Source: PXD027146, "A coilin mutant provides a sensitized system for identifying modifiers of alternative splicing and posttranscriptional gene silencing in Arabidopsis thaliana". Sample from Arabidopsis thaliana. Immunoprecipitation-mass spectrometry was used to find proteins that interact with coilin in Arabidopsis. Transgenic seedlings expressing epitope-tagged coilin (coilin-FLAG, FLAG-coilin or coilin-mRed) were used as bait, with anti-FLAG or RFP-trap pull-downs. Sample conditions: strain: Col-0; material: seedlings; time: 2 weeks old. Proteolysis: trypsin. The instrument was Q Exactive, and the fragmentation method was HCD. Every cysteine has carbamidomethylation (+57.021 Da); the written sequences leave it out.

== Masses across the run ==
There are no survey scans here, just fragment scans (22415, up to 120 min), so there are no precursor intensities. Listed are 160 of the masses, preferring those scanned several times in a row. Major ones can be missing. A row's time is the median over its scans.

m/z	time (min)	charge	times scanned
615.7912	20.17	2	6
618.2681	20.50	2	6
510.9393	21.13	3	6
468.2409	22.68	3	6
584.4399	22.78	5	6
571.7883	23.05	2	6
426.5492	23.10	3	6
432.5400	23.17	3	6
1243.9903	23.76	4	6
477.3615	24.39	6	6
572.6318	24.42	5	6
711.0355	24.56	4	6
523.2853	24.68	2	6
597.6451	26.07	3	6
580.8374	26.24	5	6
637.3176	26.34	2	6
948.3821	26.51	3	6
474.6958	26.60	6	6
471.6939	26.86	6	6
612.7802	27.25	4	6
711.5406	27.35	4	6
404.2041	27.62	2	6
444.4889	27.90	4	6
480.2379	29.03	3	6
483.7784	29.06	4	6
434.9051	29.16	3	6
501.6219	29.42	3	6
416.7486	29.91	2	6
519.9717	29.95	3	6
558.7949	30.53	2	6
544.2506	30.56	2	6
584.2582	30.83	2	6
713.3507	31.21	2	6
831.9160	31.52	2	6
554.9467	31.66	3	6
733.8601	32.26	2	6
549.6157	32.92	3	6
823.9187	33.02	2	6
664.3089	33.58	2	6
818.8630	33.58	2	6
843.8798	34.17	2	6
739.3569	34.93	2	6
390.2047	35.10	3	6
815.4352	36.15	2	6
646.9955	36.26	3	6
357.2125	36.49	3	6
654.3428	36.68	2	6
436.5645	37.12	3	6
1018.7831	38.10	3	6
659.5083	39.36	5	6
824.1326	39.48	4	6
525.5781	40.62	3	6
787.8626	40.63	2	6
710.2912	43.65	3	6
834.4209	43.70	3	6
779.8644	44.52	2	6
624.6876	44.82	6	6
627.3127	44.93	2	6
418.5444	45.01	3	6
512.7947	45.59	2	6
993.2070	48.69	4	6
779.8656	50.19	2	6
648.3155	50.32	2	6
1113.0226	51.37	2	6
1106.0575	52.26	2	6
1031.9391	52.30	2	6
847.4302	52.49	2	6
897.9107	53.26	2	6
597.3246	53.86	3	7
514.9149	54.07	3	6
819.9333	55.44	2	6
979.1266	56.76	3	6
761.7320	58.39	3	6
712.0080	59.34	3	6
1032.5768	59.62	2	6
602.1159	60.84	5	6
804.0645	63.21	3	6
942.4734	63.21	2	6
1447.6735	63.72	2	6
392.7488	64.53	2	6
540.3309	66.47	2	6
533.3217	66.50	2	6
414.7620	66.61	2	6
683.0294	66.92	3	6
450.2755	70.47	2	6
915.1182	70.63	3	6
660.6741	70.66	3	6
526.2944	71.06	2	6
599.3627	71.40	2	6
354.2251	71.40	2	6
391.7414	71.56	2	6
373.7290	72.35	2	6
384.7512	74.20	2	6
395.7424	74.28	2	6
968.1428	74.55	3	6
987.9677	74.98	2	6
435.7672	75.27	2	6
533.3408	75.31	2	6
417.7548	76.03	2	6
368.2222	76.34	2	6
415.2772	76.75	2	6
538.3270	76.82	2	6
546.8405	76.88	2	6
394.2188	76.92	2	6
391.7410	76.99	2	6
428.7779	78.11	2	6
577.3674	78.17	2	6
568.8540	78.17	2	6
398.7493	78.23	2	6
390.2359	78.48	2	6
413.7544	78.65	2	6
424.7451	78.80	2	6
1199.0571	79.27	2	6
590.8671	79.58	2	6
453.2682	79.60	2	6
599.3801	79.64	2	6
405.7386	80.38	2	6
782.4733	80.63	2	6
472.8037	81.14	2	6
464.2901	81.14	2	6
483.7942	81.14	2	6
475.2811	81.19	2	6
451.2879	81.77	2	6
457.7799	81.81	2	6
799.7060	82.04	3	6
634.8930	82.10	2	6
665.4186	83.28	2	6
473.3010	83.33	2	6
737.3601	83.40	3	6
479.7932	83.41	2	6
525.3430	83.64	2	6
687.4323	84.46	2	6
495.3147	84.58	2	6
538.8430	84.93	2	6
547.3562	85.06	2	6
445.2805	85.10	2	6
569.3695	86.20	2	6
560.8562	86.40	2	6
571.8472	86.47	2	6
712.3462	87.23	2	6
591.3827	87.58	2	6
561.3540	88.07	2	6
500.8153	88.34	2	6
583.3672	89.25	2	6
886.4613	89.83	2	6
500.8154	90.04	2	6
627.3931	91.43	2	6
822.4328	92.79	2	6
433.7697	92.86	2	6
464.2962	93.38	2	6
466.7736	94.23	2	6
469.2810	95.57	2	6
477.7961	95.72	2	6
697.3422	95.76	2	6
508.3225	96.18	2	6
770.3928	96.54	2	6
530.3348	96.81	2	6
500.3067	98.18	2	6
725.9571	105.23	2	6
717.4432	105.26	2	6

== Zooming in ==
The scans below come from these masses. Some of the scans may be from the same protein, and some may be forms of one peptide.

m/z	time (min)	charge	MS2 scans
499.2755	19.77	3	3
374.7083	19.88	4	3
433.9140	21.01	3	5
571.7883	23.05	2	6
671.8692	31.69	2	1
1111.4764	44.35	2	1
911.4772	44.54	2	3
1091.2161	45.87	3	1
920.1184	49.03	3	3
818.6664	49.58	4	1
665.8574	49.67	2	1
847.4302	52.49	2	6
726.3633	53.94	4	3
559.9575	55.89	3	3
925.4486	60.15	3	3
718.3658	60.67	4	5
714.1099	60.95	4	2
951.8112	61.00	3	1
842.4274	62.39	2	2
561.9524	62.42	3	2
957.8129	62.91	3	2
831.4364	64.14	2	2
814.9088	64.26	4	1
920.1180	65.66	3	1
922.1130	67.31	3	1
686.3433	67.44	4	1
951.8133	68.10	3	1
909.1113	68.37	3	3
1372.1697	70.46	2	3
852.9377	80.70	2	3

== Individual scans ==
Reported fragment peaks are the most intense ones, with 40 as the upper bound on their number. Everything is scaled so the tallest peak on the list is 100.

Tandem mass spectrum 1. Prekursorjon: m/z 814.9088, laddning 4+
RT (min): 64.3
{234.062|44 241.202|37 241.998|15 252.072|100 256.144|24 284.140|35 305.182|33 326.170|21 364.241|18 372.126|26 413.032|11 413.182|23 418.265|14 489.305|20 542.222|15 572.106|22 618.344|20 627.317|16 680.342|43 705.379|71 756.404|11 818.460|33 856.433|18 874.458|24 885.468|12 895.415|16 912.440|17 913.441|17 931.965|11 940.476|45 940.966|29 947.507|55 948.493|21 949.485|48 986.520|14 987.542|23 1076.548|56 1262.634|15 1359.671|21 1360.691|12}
Sequence: LSAN(deam)KELQTPAKENGEVSPWEELSEALSAK
Certainty: 0.60
Other candidates: LSANKELQ(deam)TPAKENGEVSPWEELSEALSAK (0.25)
From: Coilin (COIL, Q8RWK8)
Matched peaks for the first candidate: 256.14 is PW-28 internal, 284.14 is PW internal, 305.18 is y3, 413.18 is PWE internal, 418.27 is y4, 489.31 is y5, 542.22 is PWEE internal, 618.34 is y6, 680.34 is y12(2+), 705.38 is y7, 818.46 is y8, 856.43 is b16(2+), 885.47 is b8, 940.48 is b18-18(2+), 940.97 is b18-17(2+), 947.51 is y9, 949.49 is b18(2+), 986.52 is b9, 1076.55 is y10, 1262.63 is y11, 1359.67 is y12

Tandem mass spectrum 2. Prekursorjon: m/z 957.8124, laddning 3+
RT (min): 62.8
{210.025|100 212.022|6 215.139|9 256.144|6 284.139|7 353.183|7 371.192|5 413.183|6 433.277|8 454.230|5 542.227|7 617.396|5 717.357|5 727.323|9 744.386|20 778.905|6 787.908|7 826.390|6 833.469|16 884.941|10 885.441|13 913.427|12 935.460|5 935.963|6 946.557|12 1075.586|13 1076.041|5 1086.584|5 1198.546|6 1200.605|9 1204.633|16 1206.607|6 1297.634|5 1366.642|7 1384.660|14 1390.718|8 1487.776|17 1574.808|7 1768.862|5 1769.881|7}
Sequence: ELQTPAKEN(deam)GEVSPWEELSEALSAKK
Certainty: 0.75
From: Coilin (COIL, Q8RWK8), if the peptide is right
Matched peaks: 215.14 is a2, 256.14 is PW-28 internal, 284.14 is PW internal, 353.18 is b3-18, 371.19 is b3, 413.18 is PWE internal, 433.28 is y4, 454.23 is b4-18, 542.23 is PWEE internal, 617.40 is y6, 744.39 is y13(2+), 778.91 is y14-18(2+), 787.91 is y14(2+), 833.47 is y8, 946.56 is y9, 1075.59 is y10, 1198.55 is b11, 1200.61 is y22(2+), 1204.63 is y11, 1297.63 is b12, 1366.64 is b13-18, 1384.66 is b13, 1390.72 is y12, 1487.78 is y13, 1574.81 is y14

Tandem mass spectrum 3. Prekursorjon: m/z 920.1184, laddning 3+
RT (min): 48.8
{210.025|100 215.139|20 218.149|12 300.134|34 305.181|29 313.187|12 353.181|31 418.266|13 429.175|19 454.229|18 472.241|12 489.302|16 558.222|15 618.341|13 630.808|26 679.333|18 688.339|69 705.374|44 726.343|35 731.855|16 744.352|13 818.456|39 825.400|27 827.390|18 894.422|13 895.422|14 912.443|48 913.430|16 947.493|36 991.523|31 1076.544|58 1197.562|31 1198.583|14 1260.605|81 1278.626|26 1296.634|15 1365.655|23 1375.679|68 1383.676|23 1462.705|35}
Sequence: ELQTPAKENGEVSPW(ox)EELSEALSAK
Certainty: 0.70
Other candidates: ELQTPAKENGEVSP(ox)WEELSEALSAK (0.05)
From: Coilin (COIL, Q8RWK8), if the peptide is right
Matched peaks for the first candidate: 215.14 is a2, 218.15 is y2, 300.13 is PW(ox) internal, 305.18 is y3, 353.18 is b3-18, 418.27 is y4, 429.18 is PW(ox)E internal, 454.23 is b4-18, 472.24 is b4, 489.30 is y5, 558.22 is PW(ox)EE internal, 618.34 is y6, 630.81 is y11-18(2+), 679.33 is y12-18(2+), 688.34 is y12(2+), 705.37 is y7, 731.86 is y13(2+), 818.46 is y8, 947.49 is y9, 1076.54 is y10, 1197.56 is b11, 1260.61 is y11-18, 1278.63 is y11, 1296.63 is b12, 1365.66 is b13-18, 1375.68 is y12, 1383.68 is b13, 1462.71 is y13

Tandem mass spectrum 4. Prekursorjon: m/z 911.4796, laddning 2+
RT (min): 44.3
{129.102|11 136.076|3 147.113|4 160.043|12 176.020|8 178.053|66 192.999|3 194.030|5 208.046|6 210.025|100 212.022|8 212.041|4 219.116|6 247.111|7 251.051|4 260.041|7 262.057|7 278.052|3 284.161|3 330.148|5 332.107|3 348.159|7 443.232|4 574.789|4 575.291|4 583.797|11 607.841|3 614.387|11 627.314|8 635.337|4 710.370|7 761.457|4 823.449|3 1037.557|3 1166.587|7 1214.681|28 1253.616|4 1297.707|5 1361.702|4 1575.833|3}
Sequence: M(ox)VTLM(ox)PVQEFPIEKK
Certainty: 0.99
From: Coilin (COIL, Q8RWK8)
Matched peaks: 129.10 is y1-18, 147.11 is y1, 219.12 is a2, 247.11 is b2, 284.16 is b3-64, 330.15 is b3-18, 348.16 is b3, 443.23 is b4-18, 607.84 is y10(2+), 614.39 is y5, 761.46 is y6, 1214.68 is y10, 1297.71 is y11-64, 1361.70 is y11, 1575.83 is y13

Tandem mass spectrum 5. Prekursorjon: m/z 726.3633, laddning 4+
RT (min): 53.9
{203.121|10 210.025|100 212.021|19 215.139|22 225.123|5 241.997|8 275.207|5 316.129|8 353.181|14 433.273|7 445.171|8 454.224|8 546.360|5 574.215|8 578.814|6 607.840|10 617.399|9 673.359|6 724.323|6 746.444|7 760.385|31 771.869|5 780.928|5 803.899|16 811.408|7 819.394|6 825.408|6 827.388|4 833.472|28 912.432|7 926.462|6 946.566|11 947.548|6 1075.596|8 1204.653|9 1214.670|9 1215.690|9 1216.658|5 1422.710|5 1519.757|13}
Sequence: ELQTPAKENGEVSPW(diox)EELSEALSAKK
Certainty: 0.40
From: Coilin (COIL, Q8RWK8), if the peptide is right
Matched peaks: 215.14 is a2, 225.12 is b2-18, 275.21 is y2, 316.13 is PW(diox) internal, 353.18 is b3-18, 433.27 is y4, 445.17 is PW(diox)E internal, 454.22 is b4-18, 546.36 is y5, 574.22 is PW(diox)EE internal, 617.40 is y6, 746.44 is y7, 760.39 is y13(2+), 803.90 is y14(2+), 833.47 is y8, 946.57 is y9, 1075.60 is y10, 1204.65 is y11, 1422.71 is y12, 1519.76 is y13

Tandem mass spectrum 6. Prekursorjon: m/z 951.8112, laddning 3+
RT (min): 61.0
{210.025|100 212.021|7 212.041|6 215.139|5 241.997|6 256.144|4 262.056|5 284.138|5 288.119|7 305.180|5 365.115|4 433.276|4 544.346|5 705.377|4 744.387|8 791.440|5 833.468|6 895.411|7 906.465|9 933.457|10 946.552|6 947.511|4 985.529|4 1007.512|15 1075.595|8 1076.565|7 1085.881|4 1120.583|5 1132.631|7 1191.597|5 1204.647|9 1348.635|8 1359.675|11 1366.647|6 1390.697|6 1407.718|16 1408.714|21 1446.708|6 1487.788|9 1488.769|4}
Sequence: ELQTPAKEN(-nh3)GEVSPWEELSEALSAKK
Certainty: 0.35
From: Coilin (COIL, Q8RWK8), if the peptide is right
Matched peaks: 215.14 is a2, 288.12 is SEA internal, 433.28 is y4, 744.39 is y13(2+), 833.47 is y8, 946.55 is y9, 1075.60 is y10, 1191.60 is y22(2+), 1204.65 is y11, 1348.64 is b13-18, 1366.65 is b13, 1390.70 is y12, 1487.79 is y13

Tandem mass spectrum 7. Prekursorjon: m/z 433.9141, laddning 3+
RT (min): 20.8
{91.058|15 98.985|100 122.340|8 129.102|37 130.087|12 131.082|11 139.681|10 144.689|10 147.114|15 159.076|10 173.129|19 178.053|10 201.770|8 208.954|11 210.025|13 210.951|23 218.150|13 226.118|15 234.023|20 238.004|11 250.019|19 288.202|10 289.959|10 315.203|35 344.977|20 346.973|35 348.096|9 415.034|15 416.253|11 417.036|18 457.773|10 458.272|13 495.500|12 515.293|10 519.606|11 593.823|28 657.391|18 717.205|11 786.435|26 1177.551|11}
Sequence: LSANKELQTPAK
Certainty: 0.99
From: Coilin (COIL, Q8RWK8)
Matched peaks: 129.10 is y1-18, 130.09 is y1-17, 147.11 is y1, 173.13 is a2, 218.15 is y2, 315.20 is y3, 416.25 is y4, 457.77 is y8(2+), 593.82 is y11(2+), 657.39 is y6, 786.44 is y7

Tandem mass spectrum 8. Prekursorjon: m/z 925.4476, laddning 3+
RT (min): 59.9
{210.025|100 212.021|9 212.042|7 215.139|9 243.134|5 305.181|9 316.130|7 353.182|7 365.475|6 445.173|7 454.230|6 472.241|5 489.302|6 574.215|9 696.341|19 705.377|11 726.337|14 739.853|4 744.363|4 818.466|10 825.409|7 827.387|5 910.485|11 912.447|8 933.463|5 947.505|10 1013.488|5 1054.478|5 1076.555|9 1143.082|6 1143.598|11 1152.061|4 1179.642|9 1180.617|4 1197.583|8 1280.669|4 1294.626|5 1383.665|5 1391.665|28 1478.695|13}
Sequence: ELQTPAKENGEVSPW(diox)EELSEALSAK
Certainty: 0.90
From: Coilin (COIL, Q8RWK8)
Matched peaks: 215.14 is a2, 243.13 is b2, 305.18 is y3, 316.13 is PW(diox) internal, 353.18 is b3-18, 445.17 is PW(diox)E internal, 454.23 is b4-18, 472.24 is b4, 489.30 is y5, 574.22 is PW(diox)EE internal, 696.34 is y12(2+), 705.38 is y7, 739.85 is y13(2+), 818.47 is y8, 947.51 is y9, 1076.56 is y10, 1152.06 is y21(2+), 1197.58 is b11, 1294.63 is y11, 1383.67 is b13, 1391.67 is y12, 1478.70 is y13

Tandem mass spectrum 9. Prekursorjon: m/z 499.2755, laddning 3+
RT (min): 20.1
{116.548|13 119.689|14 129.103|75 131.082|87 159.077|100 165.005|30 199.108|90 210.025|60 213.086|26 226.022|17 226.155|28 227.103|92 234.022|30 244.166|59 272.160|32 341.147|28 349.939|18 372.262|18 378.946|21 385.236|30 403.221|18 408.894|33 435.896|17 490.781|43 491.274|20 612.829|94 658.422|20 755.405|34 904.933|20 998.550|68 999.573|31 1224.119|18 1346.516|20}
Sequence: SALPEPDQSAKKPK
Certainty: 0.90
From: Coilin (COIL, Q8RWK8)
Matched peaks: 129.10 is y1-18, 131.08 is a2, 159.08 is b2, 199.11 is PE-28 internal, 213.09 is PD internal, 226.16 is y2-18, 227.10 is PE internal, 244.17 is y2, 272.16 is b3, 341.15 is PDQ internal, 372.26 is y3, 385.24 is y7-17(2+), 490.78 is y9-18(2+), 491.27 is y9-17(2+), 612.83 is y11(2+), 658.42 is y6, 998.55 is y9

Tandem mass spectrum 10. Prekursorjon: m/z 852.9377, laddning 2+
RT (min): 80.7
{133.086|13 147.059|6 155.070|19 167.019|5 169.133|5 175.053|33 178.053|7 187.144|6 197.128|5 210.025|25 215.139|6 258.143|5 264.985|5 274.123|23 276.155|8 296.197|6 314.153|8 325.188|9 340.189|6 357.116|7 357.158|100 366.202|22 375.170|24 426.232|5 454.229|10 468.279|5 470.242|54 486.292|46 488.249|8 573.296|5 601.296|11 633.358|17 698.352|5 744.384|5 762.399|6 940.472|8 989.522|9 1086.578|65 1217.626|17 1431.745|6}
Sequence: (carb)-MVTLMPVQEFPIEK
Certainty: 0.90
From: Coilin (COIL, Q8RWK8)
Matched peaks: 147.06 is a1, 169.13 is PV-28 internal, 175.05 is b1, 187.14 is TL-28 internal, 197.13 is PV internal, 215.14 is TL internal, 258.14 is y2-18, 274.12 is b2, 276.16 is y2, 325.19 is PVQ internal, 357.16 is b3-18, 375.17 is b3, 454.23 is PVQE internal, 468.28 is y4-18, 470.24 is b4-18, 486.29 is y4, 488.25 is b4, 601.30 is PVQEF internal, 633.36 is y5, 698.35 is PVQEFP internal, 744.38 is y6-18, 762.40 is y6, 989.52 is y8, 1086.58 is y9, 1217.63 is y10, 1431.75 is y12

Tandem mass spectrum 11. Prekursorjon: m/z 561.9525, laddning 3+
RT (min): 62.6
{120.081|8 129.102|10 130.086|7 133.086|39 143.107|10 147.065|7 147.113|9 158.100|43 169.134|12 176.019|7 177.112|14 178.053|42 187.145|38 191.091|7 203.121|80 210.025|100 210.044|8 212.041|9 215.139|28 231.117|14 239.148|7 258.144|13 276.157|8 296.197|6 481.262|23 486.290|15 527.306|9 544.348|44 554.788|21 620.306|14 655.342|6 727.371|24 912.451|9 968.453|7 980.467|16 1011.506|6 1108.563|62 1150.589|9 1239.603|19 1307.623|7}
Sequence: MVTLMPVQEFPIEK, carrying a sodium ion in place of a proton (+21.982 Da) at an undetermined site
Certainty: 0.90
From: Coilin (COIL, Q8RWK8)
Matched peaks: 120.08 is imm(F), 129.10 is y1-18, 130.09 is y1-17, 147.11 is y1, 203.12 is a2, 231.12 is b2, 258.14 is y2-18, 276.16 is y2, 486.29 is y4, 554.79 is y9(2+), 620.31 is y10(2+), 727.37 is y12(2+), 912.45 is y7, 1011.51 is y8, 1108.56 is y9, 1239.60 is y10

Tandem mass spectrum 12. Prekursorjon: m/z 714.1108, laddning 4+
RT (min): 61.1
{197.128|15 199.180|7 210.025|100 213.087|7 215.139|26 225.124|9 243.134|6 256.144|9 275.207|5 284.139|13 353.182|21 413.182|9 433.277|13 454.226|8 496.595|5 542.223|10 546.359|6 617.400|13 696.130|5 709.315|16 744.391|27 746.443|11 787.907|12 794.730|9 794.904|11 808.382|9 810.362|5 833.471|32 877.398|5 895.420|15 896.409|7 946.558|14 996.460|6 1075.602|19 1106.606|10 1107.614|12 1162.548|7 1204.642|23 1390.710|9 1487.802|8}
Sequence: ELQTPAKEN(-nh3)GEVSPWEELSEALSAKK
Certainty: 0.65
From: Coilin (COIL, Q8RWK8), if the peptide is right
Matched peaks: 215.14 is a2, 225.12 is b2-18, 243.13 is b2, 256.14 is PW-28 internal, 275.21 is y2, 284.14 is PW internal, 353.18 is b3-18, 413.18 is PWE internal, 433.28 is y4, 454.23 is b4-18, 496.60 is y13(3+), 542.22 is PWEE internal, 546.36 is y5, 617.40 is y6, 744.39 is y13(2+), 746.44 is y7, 787.91 is y14(2+), 794.73 is y22(3+), 833.47 is y8, 946.56 is y9, 1075.60 is y10, 1162.55 is b11-18, 1204.64 is y11, 1390.71 is y12

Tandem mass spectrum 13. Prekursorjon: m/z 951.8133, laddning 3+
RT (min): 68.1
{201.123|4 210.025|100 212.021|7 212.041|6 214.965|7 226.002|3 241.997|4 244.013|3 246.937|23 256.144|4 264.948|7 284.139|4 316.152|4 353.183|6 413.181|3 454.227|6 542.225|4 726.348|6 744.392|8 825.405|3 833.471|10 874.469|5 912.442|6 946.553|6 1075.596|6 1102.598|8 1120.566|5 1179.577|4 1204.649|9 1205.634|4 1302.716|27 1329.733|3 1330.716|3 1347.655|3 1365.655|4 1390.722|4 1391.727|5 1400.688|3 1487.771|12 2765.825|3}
Sequence: ELQTPAKEN(-nh3)GEVSPWEELSEALSAKK
Certainty: 0.35
From: Coilin (COIL, Q8RWK8), if the peptide is right
Matched peaks: 316.15 is EVS internal, 353.18 is b3-18, 413.18 is PWE internal, 454.23 is b4-18, 542.23 is PWEE internal, 744.39 is y13(2+), 825.41 is b15(2+), 833.47 is y8, 946.55 is y9, 1075.60 is y10, 1204.65 is y11, 1390.72 is y12, 1391.73 is y12 isotope, 1487.77 is y13

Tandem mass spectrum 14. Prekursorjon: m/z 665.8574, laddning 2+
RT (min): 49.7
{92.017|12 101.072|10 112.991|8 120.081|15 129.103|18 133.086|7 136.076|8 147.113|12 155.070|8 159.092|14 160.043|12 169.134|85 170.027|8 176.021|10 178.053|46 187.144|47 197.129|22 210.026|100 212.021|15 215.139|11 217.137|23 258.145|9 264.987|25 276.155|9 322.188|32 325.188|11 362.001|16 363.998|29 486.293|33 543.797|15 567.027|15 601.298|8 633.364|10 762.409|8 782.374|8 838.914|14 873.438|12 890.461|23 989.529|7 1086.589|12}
Compared with scan 11, this peptide measures about 353.14 Da lighter. Recurring here: that scan's y1, y2 and y4.
Sequence: LMPVQEFPIEK
Certainty: 0.99
From: Coilin (COIL, Q8RWK8)
Matched peaks: 101.07 is imm(Q), 120.08 is imm(F), 129.10 is y1-18, 147.11 is y1, 217.14 is a2, 258.15 is y2-18, 276.16 is y2, 325.19 is PVQ internal, 486.29 is y4, 543.80 is y9(2+), 601.30 is PVQEF internal, 633.36 is y5, 762.41 is y6, 873.44 is y7-17, 890.46 is y7, 989.53 is y8, 1086.59 is y9

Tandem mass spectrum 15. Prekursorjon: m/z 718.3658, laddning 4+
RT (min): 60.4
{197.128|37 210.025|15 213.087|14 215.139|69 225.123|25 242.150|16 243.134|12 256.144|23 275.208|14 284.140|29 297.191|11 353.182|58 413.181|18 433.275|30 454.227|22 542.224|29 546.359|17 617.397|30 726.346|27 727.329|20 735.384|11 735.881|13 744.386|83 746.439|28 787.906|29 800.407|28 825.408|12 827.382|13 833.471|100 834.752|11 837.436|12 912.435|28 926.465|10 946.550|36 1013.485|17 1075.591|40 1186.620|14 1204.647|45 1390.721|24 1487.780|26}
Compared with scan 8, the neutral mass is about 96.11 Da heavier. Recurring here: scan 8's b2. Moved by the same mass, divided by the ion's charge: scan 8's y11 to 1390.72 (y12 here), y12 to 1487.78 (y13 here), y12(2+) to 744.39 (y13(2+) here), y13(2+) to 787.91 (y14(2+) here).
Sequence: ELQTPAKENGEVSPWEELSEALSAKK
Certainty: 0.99
From: Coilin (COIL, Q8RWK8)
Matched peaks: 215.14 is a2, 225.12 is b2-18, 242.15 is LQ internal, 243.13 is b2, 256.14 is PW-28 internal, 275.21 is y2, 284.14 is PW internal, 297.19 is PAK internal, 353.18 is b3-18, 413.18 is PWE internal, 433.28 is y4, 454.23 is b4-18, 542.22 is PWEE internal, 546.36 is y5, 617.40 is y6, 735.38 is y13-18(2+), 735.88 is y13-17(2+), 744.39 is y13(2+), 746.44 is y7, 787.91 is y14(2+), 800.41 is y22(3+), 833.47 is y8, 837.44 is y15(2+), 946.55 is y9, 1075.59 is y10, 1186.62 is y11-18, 1204.65 is y11, 1390.72 is y12, 1487.78 is y13

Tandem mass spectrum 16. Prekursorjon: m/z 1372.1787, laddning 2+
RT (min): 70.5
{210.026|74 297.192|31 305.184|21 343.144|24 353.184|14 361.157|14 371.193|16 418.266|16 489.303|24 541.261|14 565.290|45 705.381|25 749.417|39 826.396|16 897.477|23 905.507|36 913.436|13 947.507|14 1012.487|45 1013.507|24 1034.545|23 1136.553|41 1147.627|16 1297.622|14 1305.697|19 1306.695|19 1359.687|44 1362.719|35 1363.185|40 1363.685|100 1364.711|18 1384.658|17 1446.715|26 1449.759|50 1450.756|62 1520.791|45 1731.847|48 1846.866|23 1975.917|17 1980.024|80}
Against scan 8, the neutral mass is about 30.98 Da lighter. The peaks in common include scan 8's y3, y5, y7 and y9. Shifted by that mass, divided by the ion's charge: scan 8's y21(2+) to 1136.55.
Sequence: ELQTPAKEN(deam)GEVSPWEELSEALSAK
Certainty: 0.90
From: Coilin (COIL, Q8RWK8)
Matched peaks: 297.19 is PAK internal, 305.18 is y3, 353.18 is b3-18, 371.19 is b3, 418.27 is y4, 489.30 is y5, 541.26 is PAKEN(deam) internal, 705.38 is y7, 897.48 is b8, 947.51 is y9, 1012.49 is b9, 1136.55 is y21(2+), 1297.62 is b12, 1359.69 is y12, 1384.66 is b13, 1446.72 is y13, 1731.85 is y16, 1846.87 is y17, 1975.92 is y18

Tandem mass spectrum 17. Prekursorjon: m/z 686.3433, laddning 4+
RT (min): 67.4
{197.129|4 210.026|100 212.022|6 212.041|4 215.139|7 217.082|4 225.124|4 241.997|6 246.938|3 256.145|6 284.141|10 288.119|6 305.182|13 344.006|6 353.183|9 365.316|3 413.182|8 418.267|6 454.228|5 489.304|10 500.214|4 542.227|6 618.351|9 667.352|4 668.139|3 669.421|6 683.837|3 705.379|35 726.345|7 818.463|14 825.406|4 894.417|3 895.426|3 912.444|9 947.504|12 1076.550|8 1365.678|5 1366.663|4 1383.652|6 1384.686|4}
Against scan 16, the neutral mass is about 1.00 Da lighter. The peaks in common include scan 16's y3, y4, y5, y7 and y9.
Sequence: ELQTPAKENGEVSPWEELSEALSAK
Certainty: 0.90
From: Coilin (COIL, Q8RWK8)
Matched peaks: 215.14 is a2, 217.08 is SE internal, 225.12 is b2-18, 256.15 is PW-28 internal, 284.14 is PW internal, 288.12 is SEA internal, 305.18 is y3, 353.18 is b3-18, 413.18 is PWE internal, 418.27 is y4, 454.23 is b4-18, 489.30 is y5, 500.21 is SPWE internal, 542.23 is PWEE internal, 618.35 is y6, 705.38 is y7, 818.46 is y8, 947.50 is y9, 1076.55 is y10, 1365.68 is b13-18, 1366.66 is b13-17

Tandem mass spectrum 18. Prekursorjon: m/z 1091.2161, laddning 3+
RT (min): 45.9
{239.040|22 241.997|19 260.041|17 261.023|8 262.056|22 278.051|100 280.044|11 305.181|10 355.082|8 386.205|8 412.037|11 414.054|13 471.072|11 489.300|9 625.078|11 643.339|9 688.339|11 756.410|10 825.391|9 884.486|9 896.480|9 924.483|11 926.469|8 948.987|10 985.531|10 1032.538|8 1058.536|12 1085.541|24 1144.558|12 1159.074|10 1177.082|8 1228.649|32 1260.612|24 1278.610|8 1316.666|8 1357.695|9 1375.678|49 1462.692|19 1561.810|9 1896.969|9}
Sequence: LSANKELQTPAKENGEVSPW(ox)EELSEALSAK
Certainty: 0.40
From: Coilin (COIL, Q8RWK8), if the peptide is right
Matched peaks: 305.18 is y3, 386.21 is b4, 489.30 is y5, 643.34 is b6, 688.34 is y12(2+), 756.41 is b7, 884.49 is b8, 896.48 is b17-18(2+), 948.99 is b18(2+), 985.53 is b9, 1058.54 is y10-18, 1085.54 is prec-17(3+), 1260.61 is y11-18, 1278.61 is y11, 1375.68 is y12, 1462.69 is y13, 1896.97 is b18

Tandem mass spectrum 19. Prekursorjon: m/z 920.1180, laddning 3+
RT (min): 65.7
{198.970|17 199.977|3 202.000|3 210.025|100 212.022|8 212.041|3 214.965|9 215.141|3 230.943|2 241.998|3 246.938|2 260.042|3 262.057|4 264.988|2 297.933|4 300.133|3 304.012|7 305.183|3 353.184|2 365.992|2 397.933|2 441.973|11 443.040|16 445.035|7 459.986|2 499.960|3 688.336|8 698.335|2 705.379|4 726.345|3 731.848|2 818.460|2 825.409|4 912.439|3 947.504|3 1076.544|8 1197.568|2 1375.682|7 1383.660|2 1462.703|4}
Sequence: ELQTPAKENGEVSPW(ox)EELSEALSAK
Certainty: 0.35
From: Coilin (COIL, Q8RWK8), if the peptide is right
Matched peaks: 215.14 is a2, 305.18 is y3, 353.18 is b3-18, 688.34 is y12(2+), 705.38 is y7, 731.85 is y13(2+), 818.46 is y8, 947.50 is y9, 1076.54 is y10, 1197.57 is b11, 1375.68 is y12, 1383.66 is b13, 1462.70 is y13

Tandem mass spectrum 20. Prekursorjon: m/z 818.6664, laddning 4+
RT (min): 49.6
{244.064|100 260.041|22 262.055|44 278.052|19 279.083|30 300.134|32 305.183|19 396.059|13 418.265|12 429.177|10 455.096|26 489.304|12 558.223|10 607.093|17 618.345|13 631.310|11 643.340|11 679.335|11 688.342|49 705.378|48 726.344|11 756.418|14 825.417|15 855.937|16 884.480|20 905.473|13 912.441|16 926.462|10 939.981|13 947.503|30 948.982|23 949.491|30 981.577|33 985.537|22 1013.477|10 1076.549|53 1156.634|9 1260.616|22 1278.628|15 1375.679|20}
Relative to scan 17, this peptide measures about 529.29 Da heavier. Shared peaks include scan 17's y3, y4, y5, y6, y7, y9 and y10.
Sequence: LSANKELQTPAKENGEVSPW(ox)EELSEALSAK
Certainty: 0.75
From: Coilin (COIL, Q8RWK8), if the peptide is right
Matched peaks: 300.13 is PW(ox) internal, 305.18 is y3, 418.27 is y4, 429.18 is PW(ox)E internal, 489.30 is y5, 558.22 is PW(ox)EE internal, 618.35 is y6, 631.31 is y11-17(2+), 643.34 is b6, 679.34 is y12-18(2+), 688.34 is y12(2+), 705.38 is y7, 756.42 is b7, 855.94 is b16(2+), 884.48 is b8, 905.47 is b17(2+), 939.98 is b18-18(2+), 947.50 is y9, 948.98 is b18(2+), 949.49 is b18(2+) isotope, 985.54 is b9, 1076.55 is y10, 1260.62 is y11-18, 1278.63 is y11, 1375.68 is y12

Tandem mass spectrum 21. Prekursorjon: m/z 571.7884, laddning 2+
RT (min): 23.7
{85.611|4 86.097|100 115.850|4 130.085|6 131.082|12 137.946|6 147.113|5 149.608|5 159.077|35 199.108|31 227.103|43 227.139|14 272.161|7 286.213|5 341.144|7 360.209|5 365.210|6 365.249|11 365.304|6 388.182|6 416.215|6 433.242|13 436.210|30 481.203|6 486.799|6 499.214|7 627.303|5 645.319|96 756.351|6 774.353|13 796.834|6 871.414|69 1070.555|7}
Against scan 9, this peptide measures about 353.24 Da lighter. The peaks in common include that scan's b2 and b3. Moved by the same mass, divided by the ion's charge: that scan's y9 to 645.32 (y6 here), y11(2+) to 436.21 (y8(2+) here).
Sequence: SALPEPDQSAK
Certainty: 0.99
From: Coilin (COIL, Q8RWK8)
Matched peaks: 86.10 is imm(L/I), 130.09 is y1-17, 131.08 is a2, 147.11 is y1, 159.08 is b2, 199.11 is PE-28 internal, 227.10 is PE internal, 272.16 is b3, 341.14 is PDQ internal, 416.22 is y4-17, 433.24 is y4, 436.21 is y8(2+), 499.21 is PDQSA internal, 627.30 is y6-18, 645.32 is y6, 756.35 is y7-18, 774.35 is y7, 871.41 is y8

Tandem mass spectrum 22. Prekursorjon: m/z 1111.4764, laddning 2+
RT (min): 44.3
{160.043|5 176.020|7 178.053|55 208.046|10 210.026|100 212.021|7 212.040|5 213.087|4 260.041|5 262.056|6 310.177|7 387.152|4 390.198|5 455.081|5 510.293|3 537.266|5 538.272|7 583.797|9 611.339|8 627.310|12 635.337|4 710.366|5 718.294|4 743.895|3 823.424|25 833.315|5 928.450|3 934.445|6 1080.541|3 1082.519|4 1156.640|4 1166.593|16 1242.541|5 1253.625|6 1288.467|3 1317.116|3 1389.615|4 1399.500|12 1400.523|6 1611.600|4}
Sequence: KTEEDDDFCMQPDTSLYK
Certainty: 0.90
From: Coilin (COIL, Q8RWK8)
Matched peaks: 310.18 is y2, 510.29 is y4, 611.34 is y5, 718.29 is b6, 823.42 is y7, 833.32 is b7, 934.45 is y8-17, 1082.52 is y9, 1242.54 is y10, 1389.62 is y11, 1399.50 is b11, 1611.60 is b13

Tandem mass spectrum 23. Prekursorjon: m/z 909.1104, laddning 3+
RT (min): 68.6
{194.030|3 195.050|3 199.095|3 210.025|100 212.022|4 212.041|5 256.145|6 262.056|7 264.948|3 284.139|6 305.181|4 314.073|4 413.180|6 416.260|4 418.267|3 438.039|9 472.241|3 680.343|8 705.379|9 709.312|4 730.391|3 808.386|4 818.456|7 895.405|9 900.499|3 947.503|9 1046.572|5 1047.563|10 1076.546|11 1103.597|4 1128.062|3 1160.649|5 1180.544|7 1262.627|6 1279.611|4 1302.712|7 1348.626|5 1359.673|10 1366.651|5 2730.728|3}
Sequence: ELQTPAKEN(-nh3)GEVSPWEELSEALSAK
Certainty: 0.35
From: Coilin (COIL, Q8RWK8), if the peptide is right
Matched peaks: 305.18 is y3, 413.18 is PWE internal, 418.27 is y4, 472.24 is b4, 680.34 is y12(2+), 705.38 is y7, 818.46 is y8, 947.50 is y9, 1076.55 is y10, 1180.54 is b11, 1262.63 is y11, 1279.61 is b12, 1348.63 is b13-18, 1359.67 is y12, 1366.65 is b13

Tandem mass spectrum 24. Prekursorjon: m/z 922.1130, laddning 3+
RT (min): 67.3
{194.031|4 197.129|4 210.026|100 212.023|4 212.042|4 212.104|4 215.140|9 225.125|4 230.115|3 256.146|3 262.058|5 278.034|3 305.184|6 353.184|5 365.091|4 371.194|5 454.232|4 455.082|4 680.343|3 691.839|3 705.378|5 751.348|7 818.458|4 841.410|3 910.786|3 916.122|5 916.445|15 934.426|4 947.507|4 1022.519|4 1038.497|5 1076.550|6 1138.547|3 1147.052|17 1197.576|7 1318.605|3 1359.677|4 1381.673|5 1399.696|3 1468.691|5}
Sequence: none found

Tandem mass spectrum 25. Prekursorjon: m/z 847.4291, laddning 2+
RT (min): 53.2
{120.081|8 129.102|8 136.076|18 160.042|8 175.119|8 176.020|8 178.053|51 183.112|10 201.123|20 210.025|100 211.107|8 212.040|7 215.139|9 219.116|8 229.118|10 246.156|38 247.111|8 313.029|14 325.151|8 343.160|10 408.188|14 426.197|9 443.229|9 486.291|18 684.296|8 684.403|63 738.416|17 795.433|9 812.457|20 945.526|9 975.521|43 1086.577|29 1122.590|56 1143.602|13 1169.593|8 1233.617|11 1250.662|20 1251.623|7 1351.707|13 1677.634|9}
Relative to scan 4, this peptide measures about 128.10 Da lighter. The peaks in common include that scan's b2. Moved by the same mass: scan 4's y5 to 486.29 (y4 here), y10 to 1086.58 (y9 here), y11 to 1233.62 (y10 here).
Sequence: M(ox)VTLM(ox)PVQEFPIEK
Certainty: 0.90
From: Coilin (COIL, Q8RWK8)
Matched peaks: 120.08 is imm(F), 129.10 is y1-18, 183.11 is b2-64, 219.12 is a2, 247.11 is b2, 443.23 is b4-18, 486.29 is y4, 1086.58 is y9, 1233.62 is y10

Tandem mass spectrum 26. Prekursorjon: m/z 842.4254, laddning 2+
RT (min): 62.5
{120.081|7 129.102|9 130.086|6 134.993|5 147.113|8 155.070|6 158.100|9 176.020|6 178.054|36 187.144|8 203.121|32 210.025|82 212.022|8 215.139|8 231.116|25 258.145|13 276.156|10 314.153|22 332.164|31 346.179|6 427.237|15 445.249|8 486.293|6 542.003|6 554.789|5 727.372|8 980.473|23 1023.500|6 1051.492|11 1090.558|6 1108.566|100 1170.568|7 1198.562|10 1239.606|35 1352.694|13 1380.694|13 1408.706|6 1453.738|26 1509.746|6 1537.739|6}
The same neutral mass as scan 11, at another charge and at about the same time. The peaks in common include scan 11's b2, y1, y2, y4, y9, y9(2+), y10 and y12(2+).
Sequence: MVTLMPVQEFPIEK and a sodium ion in place of a proton (+21.982 Da), position not fixed by the fragments
Certainty: 0.90
From: Coilin (COIL, Q8RWK8)
Matched peaks: 120.08 is imm(F), 129.10 is y1-18, 130.09 is y1-17, 147.11 is y1, 187.14 is TL-28 internal, 203.12 is a2, 215.14 is TL internal, 231.12 is b2, 258.15 is y2-18, 276.16 is y2, 314.15 is b3-18, 332.16 is b3, 346.18 is TLM internal, 427.24 is b4-18, 445.25 is b4, 486.29 is y4, 554.79 is y9(2+), 727.37 is y12(2+), 1023.50 is a9, 1051.49 is b9, 1090.56 is y9-18, 1108.57 is y9, 1170.57 is a10, 1198.56 is b10, 1239.61 is y10, 1352.69 is y11, 1408.71 is b12, 1453.74 is y12, 1509.75 is a13, 1537.74 is b13

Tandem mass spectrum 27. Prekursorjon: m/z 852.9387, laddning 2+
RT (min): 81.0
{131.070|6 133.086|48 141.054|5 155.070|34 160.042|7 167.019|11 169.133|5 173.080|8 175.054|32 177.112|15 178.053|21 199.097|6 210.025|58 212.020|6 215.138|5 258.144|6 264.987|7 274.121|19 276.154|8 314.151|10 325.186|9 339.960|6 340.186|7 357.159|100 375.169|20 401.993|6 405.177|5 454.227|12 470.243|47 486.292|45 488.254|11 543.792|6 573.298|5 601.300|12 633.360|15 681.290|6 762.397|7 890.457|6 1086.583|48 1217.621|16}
Same precursor as scan 10 and at about the same time. The peaks in common include that scan's b3, b4, y2, y4, y5, y6, y9 and y10.
Sequence: (carb)-MVTLMPVQEFPIEK
Certainty: 0.90
From: Coilin (COIL, Q8RWK8)
Matched peaks: 175.05 is b1, 215.14 is TL internal, 258.14 is y2-18, 274.12 is b2, 276.15 is y2, 325.19 is PVQ internal, 340.19 is PIE internal, 357.16 is b3-18, 375.17 is b3, 405.18 is QEF internal, 454.23 is PVQE internal, 470.24 is b4-18, 486.29 is y4, 488.25 is b4, 543.79 is y9(2+), 601.30 is PVQEF internal, 633.36 is y5, 762.40 is y6, 890.46 is y7, 1086.58 is y9, 1217.62 is y10

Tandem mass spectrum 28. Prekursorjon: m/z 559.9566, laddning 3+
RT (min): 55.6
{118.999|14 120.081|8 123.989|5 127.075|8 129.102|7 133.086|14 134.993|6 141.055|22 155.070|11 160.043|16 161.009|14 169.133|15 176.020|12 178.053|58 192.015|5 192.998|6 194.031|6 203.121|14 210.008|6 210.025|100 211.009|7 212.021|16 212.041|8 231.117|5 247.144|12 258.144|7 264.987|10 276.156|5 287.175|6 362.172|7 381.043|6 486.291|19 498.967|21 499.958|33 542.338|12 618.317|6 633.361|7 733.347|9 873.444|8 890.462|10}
Against scan 11, this peptide measures about 5.99 Da lighter. Shared peaks include that scan's b2, y2 and y4.
Sequence: MVTLM(ox)PVQEFPIEK
Certainty: 0.90
From: Coilin (COIL, Q8RWK8)
Matched peaks: 120.08 is imm(F), 129.10 is y1-18, 203.12 is a2, 231.12 is b2, 258.14 is y2-18, 276.16 is y2, 486.29 is y4, 633.36 is y5, 890.46 is y7

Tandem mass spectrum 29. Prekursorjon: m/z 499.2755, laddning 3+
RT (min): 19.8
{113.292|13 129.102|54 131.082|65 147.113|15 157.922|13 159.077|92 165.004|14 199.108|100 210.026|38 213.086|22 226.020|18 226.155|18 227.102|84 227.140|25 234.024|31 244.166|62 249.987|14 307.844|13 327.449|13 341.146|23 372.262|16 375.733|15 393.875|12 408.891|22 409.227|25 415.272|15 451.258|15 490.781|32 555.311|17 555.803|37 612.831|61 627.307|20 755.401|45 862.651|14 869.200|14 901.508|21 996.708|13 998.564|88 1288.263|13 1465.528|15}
The same precursor as scan 9 and at about the same time. Recurring here: scan 9's b2, y2, y3, y9 and y11(2+).
Sequence: SALPEPDQSAKKPK
Certainty: 0.99
From: Coilin (COIL, Q8RWK8)
Matched peaks: 129.10 is y1-18, 131.08 is a2, 147.11 is y1, 159.08 is b2, 199.11 is PE-28 internal, 213.09 is PD internal, 226.16 is y2-18, 227.10 is PE internal, 227.14 is y2-17, 244.17 is y2, 341.15 is PDQ internal, 372.26 is y3, 408.89 is y11(3+), 409.23 is y11(3+) isotope, 451.26 is y8(2+), 490.78 is y9-18(2+), 612.83 is y11(2+), 627.31 is PDQSAK internal, 901.51 is y8, 998.56 is y9

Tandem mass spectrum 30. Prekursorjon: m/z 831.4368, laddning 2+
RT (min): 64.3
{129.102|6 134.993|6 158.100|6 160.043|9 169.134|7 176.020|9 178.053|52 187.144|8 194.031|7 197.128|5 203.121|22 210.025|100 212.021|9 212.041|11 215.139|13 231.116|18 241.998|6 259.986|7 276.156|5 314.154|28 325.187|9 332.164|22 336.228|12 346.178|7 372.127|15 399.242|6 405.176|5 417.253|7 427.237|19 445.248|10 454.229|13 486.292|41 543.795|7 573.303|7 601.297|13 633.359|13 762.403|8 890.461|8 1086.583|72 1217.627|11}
Relative to scan 28, this peptide measures about 15.99 Da lighter. The peaks in common include scan 28's b2, y2, y4, y5 and y7.
Sequence: MVTLMPVQEFPIEK
Certainty: 0.99
From: Coilin (COIL, Q8RWK8)
Matched peaks: 129.10 is y1-18, 169.13 is PV-28 internal, 187.14 is TL-28 internal, 197.13 is PV internal, 203.12 is a2, 215.14 is TL internal, 231.12 is b2, 276.16 is y2, 314.15 is b3-18, 325.19 is PVQ internal, 332.16 is b3, 346.18 is TLM internal, 405.18 is QEF internal, 417.25 is a4, 427.24 is b4-18, 445.25 is b4, 454.23 is PVQE internal, 486.29 is y4, 543.80 is y9(2+), 601.30 is PVQEF internal, 633.36 is y5, 762.40 is y6, 890.46 is y7, 1086.58 is y9, 1217.63 is y10

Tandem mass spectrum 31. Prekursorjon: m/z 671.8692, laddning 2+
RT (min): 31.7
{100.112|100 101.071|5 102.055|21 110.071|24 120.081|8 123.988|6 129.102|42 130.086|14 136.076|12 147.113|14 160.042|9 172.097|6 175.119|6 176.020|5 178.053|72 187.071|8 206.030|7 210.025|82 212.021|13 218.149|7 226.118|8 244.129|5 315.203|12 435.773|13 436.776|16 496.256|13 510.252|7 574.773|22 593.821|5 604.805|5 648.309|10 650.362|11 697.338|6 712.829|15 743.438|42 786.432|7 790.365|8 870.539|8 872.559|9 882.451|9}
Against scan 7, this peptide measures about 43.00 Da heavier. Shared peaks include scan 7's y1, y2, y3, y7 and y11(2+).
Sequence: (carb)-LSANKELQTPAK
Certainty: 0.75
From: Coilin (COIL, Q8RWK8), if the peptide is right
Matched peaks: 101.07 is imm(Q), 102.06 is imm(E), 129.10 is a1, 130.09 is y1-17, 147.11 is y1, 218.15 is y2, 226.12 is b2-18, 244.13 is b2, 315.20 is y3, 593.82 is y11(2+), 786.43 is y7

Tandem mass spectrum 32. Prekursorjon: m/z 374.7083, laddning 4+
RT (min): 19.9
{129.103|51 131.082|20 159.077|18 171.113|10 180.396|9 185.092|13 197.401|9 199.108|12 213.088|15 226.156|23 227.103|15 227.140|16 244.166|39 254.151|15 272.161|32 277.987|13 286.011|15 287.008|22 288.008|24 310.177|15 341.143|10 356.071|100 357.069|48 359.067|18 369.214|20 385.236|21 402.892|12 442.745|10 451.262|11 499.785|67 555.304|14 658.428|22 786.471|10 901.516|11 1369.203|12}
The same neutral mass as scan 9, in a different charge state and at about the same time. Recurring here: that scan's b2, b3, y2 and y6.
Sequence: SALPEPDQSAKKPK
Certainty: 0.99
From: Coilin (COIL, Q8RWK8)
Matched peaks: 129.10 is y1-18, 131.08 is a2, 159.08 is b2, 185.09 is PD-28 internal, 199.11 is PE-28 internal, 213.09 is PD internal, 226.16 is y2-18, 227.10 is PE internal, 227.14 is y2-17, 244.17 is y2, 254.15 is b3-18, 272.16 is b3, 341.14 is PDQ internal, 369.21 is b4, 385.24 is y7-17(2+), 442.75 is y8-17(2+), 451.26 is y8(2+), 499.79 is y9(2+), 555.30 is y10-18(2+), 658.43 is y6, 901.52 is y8

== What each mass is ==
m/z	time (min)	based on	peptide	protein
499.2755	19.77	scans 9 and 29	SALPEPDQSAKKPK	COIL
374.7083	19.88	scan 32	SALPEPDQSAKKPK	COIL
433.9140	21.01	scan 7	LSANKELQTPAK	COIL
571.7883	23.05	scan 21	SALPEPDQSAK	COIL
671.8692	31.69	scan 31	(carb)-LSANKELQTPAK (uncertain)	COIL, if the peptide is right
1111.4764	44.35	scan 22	KTEEDDDFCMQPDTSLYK	COIL
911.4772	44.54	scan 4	M(ox)VTLM(ox)PVQEFPIEKK	COIL
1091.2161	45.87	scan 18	LSANKELQTPAKENGEVSPW(ox)EELSEALSAK (only a guess)	COIL, if the peptide is right
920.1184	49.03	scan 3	ELQTPAKENGEVSPW(ox)EELSEALSAK (uncertain)	COIL, if the peptide is right
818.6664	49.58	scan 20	LSANKELQTPAKENGEVSPW(ox)EELSEALSAK (uncertain)	COIL, if the peptide is right
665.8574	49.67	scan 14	LMPVQEFPIEK	COIL
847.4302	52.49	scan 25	M(ox)VTLM(ox)PVQEFPIEK	COIL
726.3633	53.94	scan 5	ELQTPAKENGEVSPW(diox)EELSEALSAKK (only a guess)	COIL, if the peptide is right
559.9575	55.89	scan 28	MVTLM(ox)PVQEFPIEK	COIL
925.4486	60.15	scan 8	ELQTPAKENGEVSPW(diox)EELSEALSAK	COIL
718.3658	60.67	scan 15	ELQTPAKENGEVSPWEELSEALSAKK	COIL
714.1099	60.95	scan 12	ELQTPAKEN(-nh3)GEVSPWEELSEALSAKK (uncertain)	COIL, if the peptide is right
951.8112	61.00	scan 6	ELQTPAKEN(-nh3)GEVSPWEELSEALSAKK (only a guess)	COIL, if the peptide is right
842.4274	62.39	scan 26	MVTLMPVQEFPIEK + a sodium ion in place of a proton (+21.982 Da) (site open)	COIL
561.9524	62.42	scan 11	MVTLMPVQEFPIEK with a sodium ion in place of a proton (+21.982 Da) (unlocalised)	COIL
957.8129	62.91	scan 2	ELQTPAKEN(deam)GEVSPWEELSEALSAKK (uncertain)	COIL, if the peptide is right
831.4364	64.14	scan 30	MVTLMPVQEFPIEK	COIL
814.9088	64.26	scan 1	LSAN(deam)KELQTPAKENGEVSPWEELSEALSAK (site uncertain)	COIL
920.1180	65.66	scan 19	ELQTPAKENGEVSPW(ox)EELSEALSAK (only a guess)	COIL, if the peptide is right
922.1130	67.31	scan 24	no label	-
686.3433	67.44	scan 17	ELQTPAKENGEVSPWEELSEALSAK	COIL
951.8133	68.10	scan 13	ELQTPAKEN(-nh3)GEVSPWEELSEALSAKK (only a guess)	COIL, if the peptide is right
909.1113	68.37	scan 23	ELQTPAKEN(-nh3)GEVSPWEELSEALSAK (only a guess)	COIL, if the peptide is right
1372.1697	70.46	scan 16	ELQTPAKEN(deam)GEVSPWEELSEALSAK	COIL
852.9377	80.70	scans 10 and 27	(carb)-MVTLMPVQEFPIEK	COIL

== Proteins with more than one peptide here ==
- Scans 1, 4, 7, 8, 9, 10, 11, 14, 15, 16, 17, 21, 22, 25, 26, 27, 28, 29, 30 and 32: 10 peptides of Coilin (COIL, Q8RWK8). These scans cover residues 458-489 and 520-564 of its 608 residues. Scans 2, 3, 5, 6, 12, 13, 18, 19, 20, 23 and 31 may belong here too.